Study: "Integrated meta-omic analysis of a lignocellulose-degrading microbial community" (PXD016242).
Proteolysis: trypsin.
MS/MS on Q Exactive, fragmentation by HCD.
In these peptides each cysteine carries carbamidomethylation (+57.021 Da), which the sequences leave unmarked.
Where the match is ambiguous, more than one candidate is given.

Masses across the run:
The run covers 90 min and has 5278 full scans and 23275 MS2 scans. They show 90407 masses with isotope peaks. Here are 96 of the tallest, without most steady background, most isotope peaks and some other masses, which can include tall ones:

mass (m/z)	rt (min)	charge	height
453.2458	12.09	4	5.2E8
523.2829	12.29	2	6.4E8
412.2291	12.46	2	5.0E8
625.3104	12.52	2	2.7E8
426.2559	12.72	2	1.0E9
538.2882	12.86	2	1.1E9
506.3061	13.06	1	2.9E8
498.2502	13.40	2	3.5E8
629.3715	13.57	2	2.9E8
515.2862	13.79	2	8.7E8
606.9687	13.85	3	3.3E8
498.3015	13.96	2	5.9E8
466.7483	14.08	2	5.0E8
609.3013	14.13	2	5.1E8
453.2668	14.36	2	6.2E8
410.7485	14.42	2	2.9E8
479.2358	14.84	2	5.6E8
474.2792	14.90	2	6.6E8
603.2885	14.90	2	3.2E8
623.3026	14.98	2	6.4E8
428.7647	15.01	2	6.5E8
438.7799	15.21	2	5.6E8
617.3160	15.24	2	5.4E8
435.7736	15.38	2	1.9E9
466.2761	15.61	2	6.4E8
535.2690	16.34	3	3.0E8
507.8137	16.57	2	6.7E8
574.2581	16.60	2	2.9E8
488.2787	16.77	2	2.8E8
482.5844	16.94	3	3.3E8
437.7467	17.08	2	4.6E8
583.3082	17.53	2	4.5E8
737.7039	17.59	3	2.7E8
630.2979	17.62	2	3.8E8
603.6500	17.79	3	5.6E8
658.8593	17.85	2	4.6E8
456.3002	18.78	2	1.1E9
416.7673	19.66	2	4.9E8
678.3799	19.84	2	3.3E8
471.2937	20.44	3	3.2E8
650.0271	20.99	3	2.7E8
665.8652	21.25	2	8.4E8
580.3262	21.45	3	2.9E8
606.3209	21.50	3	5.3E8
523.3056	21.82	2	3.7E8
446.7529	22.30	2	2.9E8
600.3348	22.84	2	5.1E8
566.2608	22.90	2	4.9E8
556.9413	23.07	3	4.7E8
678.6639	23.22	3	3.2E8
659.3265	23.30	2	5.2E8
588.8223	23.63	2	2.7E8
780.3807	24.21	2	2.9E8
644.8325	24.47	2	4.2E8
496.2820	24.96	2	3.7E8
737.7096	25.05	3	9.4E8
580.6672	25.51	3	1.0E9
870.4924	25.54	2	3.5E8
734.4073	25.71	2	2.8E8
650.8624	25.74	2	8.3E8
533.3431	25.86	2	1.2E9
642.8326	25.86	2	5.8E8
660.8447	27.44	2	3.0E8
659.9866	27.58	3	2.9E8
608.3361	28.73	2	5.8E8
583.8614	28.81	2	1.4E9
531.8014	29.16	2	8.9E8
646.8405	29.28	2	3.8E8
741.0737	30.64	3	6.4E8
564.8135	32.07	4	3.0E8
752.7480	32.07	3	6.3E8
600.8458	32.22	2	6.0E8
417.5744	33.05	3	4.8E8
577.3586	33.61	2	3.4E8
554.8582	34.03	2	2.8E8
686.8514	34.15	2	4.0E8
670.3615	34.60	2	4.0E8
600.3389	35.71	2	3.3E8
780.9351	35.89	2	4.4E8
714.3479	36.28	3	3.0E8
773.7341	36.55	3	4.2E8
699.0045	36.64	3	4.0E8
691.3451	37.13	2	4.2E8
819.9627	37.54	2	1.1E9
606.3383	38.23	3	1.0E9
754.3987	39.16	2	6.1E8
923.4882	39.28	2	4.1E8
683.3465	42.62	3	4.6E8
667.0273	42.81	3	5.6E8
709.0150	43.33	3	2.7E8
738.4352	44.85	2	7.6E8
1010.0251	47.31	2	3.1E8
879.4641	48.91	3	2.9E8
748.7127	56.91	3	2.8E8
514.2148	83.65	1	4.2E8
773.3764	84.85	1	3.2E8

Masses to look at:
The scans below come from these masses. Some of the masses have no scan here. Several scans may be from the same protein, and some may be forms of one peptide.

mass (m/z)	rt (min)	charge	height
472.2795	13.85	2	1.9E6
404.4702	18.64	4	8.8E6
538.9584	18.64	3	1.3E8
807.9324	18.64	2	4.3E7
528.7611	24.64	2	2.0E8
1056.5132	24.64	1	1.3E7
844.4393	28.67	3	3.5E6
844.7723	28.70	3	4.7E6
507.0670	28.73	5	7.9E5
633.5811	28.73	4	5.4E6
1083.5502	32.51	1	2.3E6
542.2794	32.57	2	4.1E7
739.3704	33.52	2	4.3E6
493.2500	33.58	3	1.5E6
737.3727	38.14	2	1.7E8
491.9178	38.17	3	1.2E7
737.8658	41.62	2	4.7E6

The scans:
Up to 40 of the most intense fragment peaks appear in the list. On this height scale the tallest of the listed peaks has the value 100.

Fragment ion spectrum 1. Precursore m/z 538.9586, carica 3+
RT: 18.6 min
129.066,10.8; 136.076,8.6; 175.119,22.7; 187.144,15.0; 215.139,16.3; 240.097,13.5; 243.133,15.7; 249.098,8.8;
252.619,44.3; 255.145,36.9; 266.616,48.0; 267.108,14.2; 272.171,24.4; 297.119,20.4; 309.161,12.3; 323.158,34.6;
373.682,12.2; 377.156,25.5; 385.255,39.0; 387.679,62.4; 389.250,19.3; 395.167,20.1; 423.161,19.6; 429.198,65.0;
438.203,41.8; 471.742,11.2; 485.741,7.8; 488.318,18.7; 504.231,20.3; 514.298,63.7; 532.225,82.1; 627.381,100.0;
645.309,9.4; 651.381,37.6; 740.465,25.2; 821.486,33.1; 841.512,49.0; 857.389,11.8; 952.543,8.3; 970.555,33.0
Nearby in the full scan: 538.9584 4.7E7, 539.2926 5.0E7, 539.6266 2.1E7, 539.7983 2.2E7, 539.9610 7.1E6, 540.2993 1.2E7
ID: HEQHLETILELPR (prob. 99%)
Peak annotations: y5 at 627.381 | b4 at 532.225 | b7-18^2+ at 429.198 | y4 at 514.298 | b6^2+ at 387.679 | y7 at 841.512 | b4^2+ at 266.616 | b7^2+ at 438.203 | y3 at 385.255 | y2-17 at 255.145 | b5^2+ at 323.158 | y8 at 970.555 | b3-18 at 377.156 | y6 at 740.465 | y2 at 272.171 | y1 at 175.119 | a4 at 504.231 | b3 at 395.167 | TI internal at 215.139 | LE internal at 243.133 | TI-28 internal at 187.144 | b2 at 267.108 | b7-18 at 857.389 | b5 at 645.309 | b2-18 at 249.098 | y8-18 at 952.543 | b8-18^2+ at 485.741

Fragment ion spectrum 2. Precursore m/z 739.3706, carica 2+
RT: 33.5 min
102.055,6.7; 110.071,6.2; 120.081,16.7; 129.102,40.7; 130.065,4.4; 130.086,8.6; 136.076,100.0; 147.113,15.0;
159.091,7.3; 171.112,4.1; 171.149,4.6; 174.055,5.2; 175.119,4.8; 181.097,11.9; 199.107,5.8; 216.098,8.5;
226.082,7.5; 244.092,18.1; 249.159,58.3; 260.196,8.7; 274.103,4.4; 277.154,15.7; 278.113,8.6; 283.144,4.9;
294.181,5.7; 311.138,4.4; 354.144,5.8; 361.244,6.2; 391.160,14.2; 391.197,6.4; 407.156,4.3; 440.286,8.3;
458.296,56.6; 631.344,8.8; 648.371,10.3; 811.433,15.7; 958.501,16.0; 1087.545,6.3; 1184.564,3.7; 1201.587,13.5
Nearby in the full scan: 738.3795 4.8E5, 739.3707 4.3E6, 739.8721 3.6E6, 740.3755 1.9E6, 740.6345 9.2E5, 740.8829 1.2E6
ID: LYNEFYW(+3.99)PTLK (prob. 90%)
Peak annotations: Y immonium at 136.076 | a2 at 249.159 | y4 at 458.296 | y1-18 at 129.102 | NE internal at 244.092 | F immonium at 120.081 | y7 at 958.501 | y6 at 811.433 | b2 at 277.154 | y1 at 147.113 | NEF internal at 391.160 | y9 at 1201.587 | PT-18 internal at 181.097 | y5 at 648.371 | y5-17 at 631.344 | y2 at 260.196 | YN internal at 278.113 | y1-17 at 130.086 | NE-28 internal at 216.098 | y4-18 at 440.286 | NE-18 internal at 226.082 | W immonium at 159.091 | E immonium at 102.055 | b3 at 391.197 | y8 at 1087.545 | y3 at 361.244 | YW(+3.99) internal at 354.144 | PT internal at 199.107 | FY-28 internal at 283.144 | FY internal at 311.138 | YNE internal at 407.156 | PT-28 internal at 171.112 | y9-17 at 1184.564

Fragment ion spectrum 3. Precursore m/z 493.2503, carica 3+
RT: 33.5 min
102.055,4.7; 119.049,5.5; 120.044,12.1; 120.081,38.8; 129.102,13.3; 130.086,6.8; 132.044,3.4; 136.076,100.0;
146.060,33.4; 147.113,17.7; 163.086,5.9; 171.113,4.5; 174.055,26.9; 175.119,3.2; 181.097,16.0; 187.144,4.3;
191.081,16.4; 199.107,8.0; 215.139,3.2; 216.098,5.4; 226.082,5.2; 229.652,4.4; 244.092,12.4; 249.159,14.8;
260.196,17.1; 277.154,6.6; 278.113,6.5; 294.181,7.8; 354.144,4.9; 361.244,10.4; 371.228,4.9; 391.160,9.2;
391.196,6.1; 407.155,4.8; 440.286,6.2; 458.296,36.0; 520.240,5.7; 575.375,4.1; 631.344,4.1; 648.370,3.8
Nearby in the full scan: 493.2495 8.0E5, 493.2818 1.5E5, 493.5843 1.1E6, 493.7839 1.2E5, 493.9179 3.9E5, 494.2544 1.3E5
Same neutral mass as scan 2, in a different charge state and at about the same time. The peaks in common include that scan's b2, b3, y1, y2, y3, y4 and y5.
ID: LYNEFYW(+3.99)PTLK (prob. 90%)
Peak annotations: Y immonium at 136.076 | F immonium at 120.081 | y4 at 458.296 | y1 at 147.113 | y2 at 260.196 | PT-18 internal at 181.097 | a2 at 249.159 | y1-18 at 129.102 | NE internal at 244.092 | y3 at 361.244 | NEF internal at 391.160 | PT internal at 199.107 | y1-17 at 130.086 | b2 at 277.154 | YN internal at 278.113 | y4-18 at 440.286 | b3 at 391.196 | b4 at 520.240 | NE-28 internal at 216.098 | NE-18 internal at 226.082 | YW(+3.99) internal at 354.144 | YNE internal at 407.155 | E immonium at 102.055 | PT-28 internal at 171.113 | y4^2+ at 229.652 | TL-28 internal at 187.144 | y5-17 at 631.344 | y5 at 648.370 | TL internal at 215.139

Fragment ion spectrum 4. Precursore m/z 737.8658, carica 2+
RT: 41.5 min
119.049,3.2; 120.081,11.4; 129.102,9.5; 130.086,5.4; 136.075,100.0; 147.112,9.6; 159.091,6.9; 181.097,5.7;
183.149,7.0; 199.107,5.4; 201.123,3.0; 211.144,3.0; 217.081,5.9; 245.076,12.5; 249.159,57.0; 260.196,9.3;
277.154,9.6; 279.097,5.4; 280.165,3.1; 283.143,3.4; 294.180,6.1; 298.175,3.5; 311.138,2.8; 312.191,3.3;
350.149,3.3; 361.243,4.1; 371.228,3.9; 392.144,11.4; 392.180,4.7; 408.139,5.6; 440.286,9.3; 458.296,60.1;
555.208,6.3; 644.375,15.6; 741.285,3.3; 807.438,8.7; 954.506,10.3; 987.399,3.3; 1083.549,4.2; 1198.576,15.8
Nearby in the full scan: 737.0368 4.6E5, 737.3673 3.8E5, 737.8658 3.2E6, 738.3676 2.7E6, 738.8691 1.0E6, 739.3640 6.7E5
Compared with scan 2, this peptide measures about 3.01 Da lighter. The peaks in common include scan 2's b2, y1, y2, y3 and y4. Moved by the same mass: that scan's y9 to 1198.576.
ID: LYN(+0.98)EFYWPTLK (prob. 99%)
Peak annotations: Y immonium at 136.075 | y4 at 458.296 | a2 at 249.159 | y9 at 1198.576 | y5 at 644.375 | N(+0.98)E internal at 245.076 | F immonium at 120.081 | N(+0.98)EF internal at 392.144 | y7 at 954.506 | y1 at 147.112 | b2 at 277.154 | y1-18 at 129.102 | y2 at 260.196 | y4-18 at 440.286 | y6 at 807.438 | W immonium at 159.091 | YN(+0.98)EF internal at 555.208 | PTL-18 internal at 294.180 | N(+0.98)E-28 internal at 217.081 | PT-18 internal at 181.097 | YN(+0.98)E internal at 408.139 | y1-17 at 130.086 | PT internal at 199.107 | YN(+0.98) internal at 279.097 | b3 at 392.180 | y8 at 1083.549 | y3 at 361.243 | FY-28 internal at 283.143 | PTL internal at 312.191 | YW internal at 350.149 | FY internal at 311.138

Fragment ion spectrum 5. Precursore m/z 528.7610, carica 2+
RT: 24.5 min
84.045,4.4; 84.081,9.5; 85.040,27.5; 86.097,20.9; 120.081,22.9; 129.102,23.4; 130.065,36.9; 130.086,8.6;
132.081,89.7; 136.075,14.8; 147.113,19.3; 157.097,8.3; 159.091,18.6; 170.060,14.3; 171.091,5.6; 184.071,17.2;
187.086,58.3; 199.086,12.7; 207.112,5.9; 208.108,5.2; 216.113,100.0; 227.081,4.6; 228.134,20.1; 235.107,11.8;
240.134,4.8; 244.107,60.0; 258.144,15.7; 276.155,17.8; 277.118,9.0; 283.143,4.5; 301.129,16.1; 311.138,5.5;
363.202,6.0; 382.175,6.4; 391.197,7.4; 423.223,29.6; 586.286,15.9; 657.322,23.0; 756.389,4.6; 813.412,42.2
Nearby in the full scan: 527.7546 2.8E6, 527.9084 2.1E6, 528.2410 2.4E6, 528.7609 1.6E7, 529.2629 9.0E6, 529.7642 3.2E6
ID: GWGVAYFEK (prob. 99%)
Peak annotations: a2 at 216.113 | b2 at 244.107 | y7 at 813.412 | y3 at 423.223 | y1-18 at 129.102 | y5 at 657.322 | F immonium at 120.081 | GVA internal at 228.134 | y1 at 147.113 | W immonium at 159.091 | y2 at 276.155 | b3 at 301.129 | y4 at 586.286 | y2-18 at 258.144 | Y immonium at 136.075 | AY internal at 235.107 | K-17 immonium at 84.081 | FE internal at 277.118 | y1-17 at 130.086 | GV internal at 157.097 | GVAY internal at 391.197 | AYF internal at 382.175 | AY-28 internal at 207.112 | YF internal at 311.138 | y6 at 756.389 | YF-28 internal at 283.143 | E-18 immonium at 84.045

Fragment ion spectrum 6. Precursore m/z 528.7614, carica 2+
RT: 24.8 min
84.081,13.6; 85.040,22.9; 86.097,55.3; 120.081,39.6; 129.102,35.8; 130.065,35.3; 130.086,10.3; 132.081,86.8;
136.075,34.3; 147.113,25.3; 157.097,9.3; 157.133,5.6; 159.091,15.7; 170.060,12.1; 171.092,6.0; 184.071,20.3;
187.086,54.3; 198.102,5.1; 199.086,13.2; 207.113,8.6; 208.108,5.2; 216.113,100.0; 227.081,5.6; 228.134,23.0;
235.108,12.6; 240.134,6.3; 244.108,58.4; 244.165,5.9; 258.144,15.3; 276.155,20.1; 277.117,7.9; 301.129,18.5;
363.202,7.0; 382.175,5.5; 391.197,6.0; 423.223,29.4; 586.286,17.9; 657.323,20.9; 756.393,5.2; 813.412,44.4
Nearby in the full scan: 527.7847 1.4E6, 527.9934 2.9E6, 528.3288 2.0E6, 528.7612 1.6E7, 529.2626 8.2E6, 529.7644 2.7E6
The same precursor as scan 5 and at about the same time. Shared peaks include that scan's b3, y1, y2, y3, y4, y5, y6 and y7.
ID: GWGVAYFEK (prob. 99%)
Peak annotations: a2 at 216.113 | b2 at 244.108 | y7 at 813.412 | F immonium at 120.081 | y1-18 at 129.102 | Y immonium at 136.075 | y3 at 423.223 | y1 at 147.113 | GVA internal at 228.134 | y5 at 657.323 | y2 at 276.155 | b3 at 301.129 | y4 at 586.286 | W immonium at 159.091 | y2-18 at 258.144 | K-17 immonium at 84.081 | AY internal at 235.108 | y1-17 at 130.086 | GV internal at 157.097 | AY-28 internal at 207.113 | FE internal at 277.117 | GVAY internal at 391.197 | AYF internal at 382.175 | y6 at 756.393

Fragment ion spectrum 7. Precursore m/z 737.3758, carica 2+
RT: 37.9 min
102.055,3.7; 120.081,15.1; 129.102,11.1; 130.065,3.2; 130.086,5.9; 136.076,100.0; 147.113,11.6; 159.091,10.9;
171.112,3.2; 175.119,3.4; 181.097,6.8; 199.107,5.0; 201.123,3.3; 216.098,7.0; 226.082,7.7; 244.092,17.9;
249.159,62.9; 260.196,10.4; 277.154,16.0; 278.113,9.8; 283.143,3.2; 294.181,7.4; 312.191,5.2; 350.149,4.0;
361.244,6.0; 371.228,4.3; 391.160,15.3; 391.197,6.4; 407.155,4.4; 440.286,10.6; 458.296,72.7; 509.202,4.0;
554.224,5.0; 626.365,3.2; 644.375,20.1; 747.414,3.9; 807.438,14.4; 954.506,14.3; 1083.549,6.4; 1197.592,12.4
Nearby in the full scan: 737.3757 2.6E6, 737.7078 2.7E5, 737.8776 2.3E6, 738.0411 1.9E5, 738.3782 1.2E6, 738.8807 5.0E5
Against scan 4, this peptide measures about 0.98 Da lighter. Shared peaks include that scan's y1, y2, y3, y4, y5, y6, y7 and y8. Moved by the same mass: scan 4's b3 to 391.197, y9 to 1197.592.
ID: LYNEFYWPTLK (prob. 99%)
Peak annotations: Y immonium at 136.076 | y4 at 458.296 | a2 at 249.159 | y5 at 644.375 | NE internal at 244.092 | b2 at 277.154 | NEF internal at 391.160 | F immonium at 120.081 | y6 at 807.438 | y7 at 954.506 | y9 at 1197.592 | y1 at 147.113 | y1-18 at 129.102 | W immonium at 159.091 | y4-18 at 440.286 | y2 at 260.196 | YN internal at 278.113 | NE-18 internal at 226.082 | PTL-18 internal at 294.181 | NE-28 internal at 216.098 | PT-18 internal at 181.097 | y8 at 1083.549 | b3 at 391.197 | y3 at 361.244 | y1-17 at 130.086 | PTL internal at 312.191 | PT internal at 199.107 | YNEF internal at 554.224 | YNE internal at 407.155 | YW internal at 350.149 | E immonium at 102.055 | y5-18 at 626.365 | PT-28 internal at 171.112

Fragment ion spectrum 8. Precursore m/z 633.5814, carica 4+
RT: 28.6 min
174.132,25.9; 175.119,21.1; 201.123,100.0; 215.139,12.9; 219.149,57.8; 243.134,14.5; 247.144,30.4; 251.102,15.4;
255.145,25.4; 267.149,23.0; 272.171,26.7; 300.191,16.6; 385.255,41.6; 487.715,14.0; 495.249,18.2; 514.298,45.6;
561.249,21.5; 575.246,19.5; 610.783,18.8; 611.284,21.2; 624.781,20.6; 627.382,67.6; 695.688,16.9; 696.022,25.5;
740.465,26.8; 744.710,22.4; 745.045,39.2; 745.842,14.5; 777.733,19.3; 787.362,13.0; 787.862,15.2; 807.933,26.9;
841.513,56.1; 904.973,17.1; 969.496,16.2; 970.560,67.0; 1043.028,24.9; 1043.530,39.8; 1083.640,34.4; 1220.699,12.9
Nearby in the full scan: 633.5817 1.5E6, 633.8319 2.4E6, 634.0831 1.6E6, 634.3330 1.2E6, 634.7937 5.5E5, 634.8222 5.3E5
Against scan 1, this peptide measures about 916.44 Da heavier. Recurring here: scan 1's y1, y2, y3, y4, y5, y6, y7 and y8.
ID: SIVFFEGHHEQHLETILELPR (prob. 99%)
Peak annotations: b2 at 201.123 | y5 at 627.382 | y8 at 970.560 | VF-28 internal at 219.149 | y7 at 841.513 | y4 at 514.298 | y3 at 385.255 | y17^2+ iso1 at 1043.530 | y18^3+ iso1 at 745.045 | y9 at 1083.640 | VF internal at 247.144 | y13^2+ at 807.933 | y6 at 740.465 | y2 at 272.171 | y17^3+ iso1 at 696.022 | y2-17 at 255.145 | y17^2+ at 1043.028 | y18^3+ at 744.710 | y1 at 175.119 | y19^3+ at 777.733 | y15^2+ at 904.973 | y17^3+ at 695.688 | b3 at 300.191 | y16^2+ at 969.496 | LE internal at 243.134 | TI internal at 215.139 | y10 at 1220.699

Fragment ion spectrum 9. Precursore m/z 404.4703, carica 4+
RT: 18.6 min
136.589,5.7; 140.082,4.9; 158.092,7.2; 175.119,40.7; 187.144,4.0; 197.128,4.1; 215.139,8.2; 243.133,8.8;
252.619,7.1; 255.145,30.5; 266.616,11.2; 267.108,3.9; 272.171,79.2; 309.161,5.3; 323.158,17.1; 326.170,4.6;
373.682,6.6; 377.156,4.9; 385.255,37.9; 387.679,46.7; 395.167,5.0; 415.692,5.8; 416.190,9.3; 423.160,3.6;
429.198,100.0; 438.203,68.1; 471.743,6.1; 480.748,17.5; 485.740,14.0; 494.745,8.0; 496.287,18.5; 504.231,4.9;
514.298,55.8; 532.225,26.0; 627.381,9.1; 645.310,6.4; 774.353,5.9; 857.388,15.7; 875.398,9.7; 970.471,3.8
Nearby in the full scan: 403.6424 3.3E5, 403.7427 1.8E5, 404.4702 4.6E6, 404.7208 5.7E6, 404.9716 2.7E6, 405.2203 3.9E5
The same neutral mass as scan 1, in a different charge state and at about the same time. The peaks in common include scan 1's b5^2+, b6^2+, b7^2+, y1, y2, y3, y4 and y5.
ID: HEQHLETILELPR (prob. 99%)
Peak annotations: b7-18^2+ at 429.198 | y2 at 272.171 | b7^2+ at 438.203 | y4 at 514.298 | b6^2+ at 387.679 | y1 at 175.119 | y3 at 385.255 | y2-17 at 255.145 | b4 at 532.225 | y4-18 at 496.287 | b5^2+ at 323.158 | b7-18 at 857.388 | b8-18^2+ at 485.740 | b4^2+ at 266.616 | b7 at 875.398 | y5 at 627.381 | LE internal at 243.133 | TI internal at 215.139 | b8^2+ at 494.745 | y1-17 at 158.092 | b5 at 645.310 | b6 at 774.353 | y2^2+ at 136.589 | b3 at 395.167 | a4 at 504.231 | b3-18 at 377.156 | TI-18 internal at 197.128 | TI-28 internal at 187.144 | b2 at 267.108 | b8-18 at 970.471

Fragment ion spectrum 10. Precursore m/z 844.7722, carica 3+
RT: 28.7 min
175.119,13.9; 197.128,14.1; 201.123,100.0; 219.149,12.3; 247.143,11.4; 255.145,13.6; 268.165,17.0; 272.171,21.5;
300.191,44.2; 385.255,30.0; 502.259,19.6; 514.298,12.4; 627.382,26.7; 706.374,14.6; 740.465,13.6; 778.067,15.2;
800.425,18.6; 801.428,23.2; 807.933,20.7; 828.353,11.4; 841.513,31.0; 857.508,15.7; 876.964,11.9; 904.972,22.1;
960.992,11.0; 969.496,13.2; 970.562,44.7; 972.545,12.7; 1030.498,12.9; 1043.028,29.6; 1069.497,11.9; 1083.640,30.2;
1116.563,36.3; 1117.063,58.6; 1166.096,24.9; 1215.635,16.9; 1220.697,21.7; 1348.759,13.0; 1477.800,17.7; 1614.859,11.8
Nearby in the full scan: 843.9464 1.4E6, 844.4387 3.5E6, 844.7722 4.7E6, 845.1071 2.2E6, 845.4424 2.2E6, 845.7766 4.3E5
ID: SIVFFEGHHEQHLETILELPR at M+1 (prob. 99%)
Peak annotations: b2 at 201.123 | y18^2+ iso1 at 1117.063 | y8 at 970.562 | b3 at 300.191 | y18^2+ at 1116.563 | y7 at 841.513 | y9 at 1083.640 | y3 at 385.255 | y17^2+ at 1043.028 | y5 at 627.382 | y19^2+ at 1166.096 | y15^2+ at 904.972 | y10 at 1220.697 | y2 at 272.171 | y13^2+ at 807.933 | y12 at 1477.800 | y1 at 175.119 | y2-17 at 255.145 | y6 at 740.465 | y16^2+ at 969.496 | y11 at 1348.759 | y4 at 514.298 | VF-28 internal at 219.149 | y13 at 1614.859 | VF internal at 247.143

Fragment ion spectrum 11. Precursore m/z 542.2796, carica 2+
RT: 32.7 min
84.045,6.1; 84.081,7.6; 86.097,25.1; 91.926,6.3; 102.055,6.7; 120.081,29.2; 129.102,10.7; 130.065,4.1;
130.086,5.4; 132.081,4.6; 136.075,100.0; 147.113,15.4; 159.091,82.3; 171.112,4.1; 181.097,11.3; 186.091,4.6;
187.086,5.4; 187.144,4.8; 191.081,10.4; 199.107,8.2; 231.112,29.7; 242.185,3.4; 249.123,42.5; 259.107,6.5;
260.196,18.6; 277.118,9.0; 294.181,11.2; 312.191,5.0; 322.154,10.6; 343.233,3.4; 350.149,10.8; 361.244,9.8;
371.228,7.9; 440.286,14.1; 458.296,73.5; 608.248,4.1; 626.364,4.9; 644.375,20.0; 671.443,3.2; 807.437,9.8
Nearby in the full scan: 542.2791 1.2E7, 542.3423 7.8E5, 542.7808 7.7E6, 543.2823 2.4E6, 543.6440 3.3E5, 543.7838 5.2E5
Against scan 7, this peptide measures about 390.19 Da lighter. Shared peaks include that scan's y1, y2, y3, y4, y5 and y6.
ID: EFYWPTLK (prob. 99%)
Peak annotations: Y immonium at 136.075 | W immonium at 159.091 | y4 at 458.296 | a2 at 249.123 | F immonium at 120.081 | L/I immonium at 86.097 | y5 at 644.375 | y2 at 260.196 | y1 at 147.113 | y4-18 at 440.286 | PT-18 internal at 181.097 | PTL-18 internal at 294.181 | YW internal at 350.149 | y1-18 at 129.102 | YW-28 internal at 322.154 | y6 at 807.437 | y3 at 361.244 | b2 at 277.118 | PT internal at 199.107 | K-17 immonium at 84.081 | a1 at 102.055 | b2-18 at 259.107 | E-18 immonium at 84.045 | y1-17 at 130.086 | PTL internal at 312.191 | y5-18 at 626.364 | b4-18 at 608.248 | PT-28 internal at 171.112 | y3-18 at 343.233 | y2-18 at 242.185

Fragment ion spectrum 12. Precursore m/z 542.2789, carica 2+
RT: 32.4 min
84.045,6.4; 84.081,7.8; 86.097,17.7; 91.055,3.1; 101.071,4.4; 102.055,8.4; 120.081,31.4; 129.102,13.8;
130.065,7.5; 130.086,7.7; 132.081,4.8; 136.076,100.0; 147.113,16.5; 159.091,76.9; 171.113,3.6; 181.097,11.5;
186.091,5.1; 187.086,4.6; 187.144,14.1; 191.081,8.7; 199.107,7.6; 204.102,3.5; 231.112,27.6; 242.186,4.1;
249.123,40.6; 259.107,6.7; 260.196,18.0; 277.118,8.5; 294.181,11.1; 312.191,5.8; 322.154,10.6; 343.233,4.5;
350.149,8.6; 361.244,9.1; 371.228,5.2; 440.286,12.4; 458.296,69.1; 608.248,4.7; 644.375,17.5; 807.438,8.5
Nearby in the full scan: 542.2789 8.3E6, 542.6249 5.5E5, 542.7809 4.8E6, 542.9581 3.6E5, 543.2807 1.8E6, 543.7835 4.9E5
The same precursor as scan 11 and at about the same time. Recurring here: that scan's b2, y1, y2, y3, y4, y5 and y6.
ID: EFYWPTLK (prob. 99%)
Peak annotations: Y immonium at 136.076 | W immonium at 159.091 | y4 at 458.296 | a2 at 249.123 | F immonium at 120.081 | y2 at 260.196 | L/I immonium at 86.097 | y5 at 644.375 | y1 at 147.113 | y1-18 at 129.102 | y4-18 at 440.286 | PT-18 internal at 181.097 | PTL-18 internal at 294.181 | YW-28 internal at 322.154 | y3 at 361.244 | YW internal at 350.149 | y6 at 807.438 | b2 at 277.118 | a1 at 102.055 | K-17 immonium at 84.081 | y1-17 at 130.086 | PT internal at 199.107 | b2-18 at 259.107 | E-18 immonium at 84.045 | PTL internal at 312.191 | b4-18 at 608.248 | y3-18 at 343.233 | y2-18 at 242.186 | PT-28 internal at 171.113

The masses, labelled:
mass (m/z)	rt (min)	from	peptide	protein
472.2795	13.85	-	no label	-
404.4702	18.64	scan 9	HEQHLETILELPR	Uroporphyrinogen decarboxylase (URO-D) domain-containing protein (U4QIK4)
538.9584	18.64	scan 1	HEQHLETILELPR	Uroporphyrinogen decarboxylase (URO-D) domain-containing protein (U4QIK4)
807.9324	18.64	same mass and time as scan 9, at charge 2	HEQHLETILELPR	Uroporphyrinogen decarboxylase (URO-D) domain-containing protein (U4QIK4)
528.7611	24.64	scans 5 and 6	GWGVAYFEK	Uroporphyrinogen decarboxylase (URO-D) domain-containing protein (U4QIK4)
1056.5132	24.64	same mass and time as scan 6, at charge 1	GWGVAYFEK	Uroporphyrinogen decarboxylase (URO-D) domain-containing protein (U4QIK4)
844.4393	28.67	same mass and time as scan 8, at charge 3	SIVFFEGHHEQHLETILELPR	Uroporphyrinogen decarboxylase (URO-D) domain-containing protein (U4QIK4)
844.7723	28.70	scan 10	SIVFFEGHHEQHLETILELPR at M+1	Uroporphyrinogen decarboxylase (URO-D) domain-containing protein (U4QIK4)
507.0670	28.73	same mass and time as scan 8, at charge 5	SIVFFEGHHEQHLETILELPR	Uroporphyrinogen decarboxylase (URO-D) domain-containing protein (U4QIK4)
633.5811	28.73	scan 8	SIVFFEGHHEQHLETILELPR	Uroporphyrinogen decarboxylase (URO-D) domain-containing protein (U4QIK4)
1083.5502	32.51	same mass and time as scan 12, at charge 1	EFYWPTLK	Uroporphyrinogen decarboxylase (URO-D) domain-containing protein (U4QIK4)
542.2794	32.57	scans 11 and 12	EFYWPTLK	Uroporphyrinogen decarboxylase (URO-D) domain-containing protein (U4QIK4)
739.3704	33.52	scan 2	LYNEFYW(+3.99)PTLK	Uroporphyrinogen decarboxylase (URO-D) domain-containing protein (U4QIK4)
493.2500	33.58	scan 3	LYNEFYW(+3.99)PTLK	Uroporphyrinogen decarboxylase (URO-D) domain-containing protein (U4QIK4)
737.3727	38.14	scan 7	LYNEFYWPTLK	Uroporphyrinogen decarboxylase (URO-D) domain-containing protein (U4QIK4)
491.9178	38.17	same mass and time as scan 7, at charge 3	LYNEFYWPTLK	Uroporphyrinogen decarboxylase (URO-D) domain-containing protein (U4QIK4)
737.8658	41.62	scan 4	LYN(+0.98)EFYWPTLK	Uroporphyrinogen decarboxylase (URO-D) domain-containing protein (U4QIK4)

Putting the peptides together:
- Scans 1, 2, 3, 4, 5, 6, 7, 8, 9, 10, 11 and 12: 5 peptides of Uroporphyrinogen decarboxylase (URO-D) domain-containing protein (TEPIRE1_0336, U4QIK4, Tepidanaerobacter acetatoxydans). These scans cover residues 279-289 and 302-331 of its 410 residues.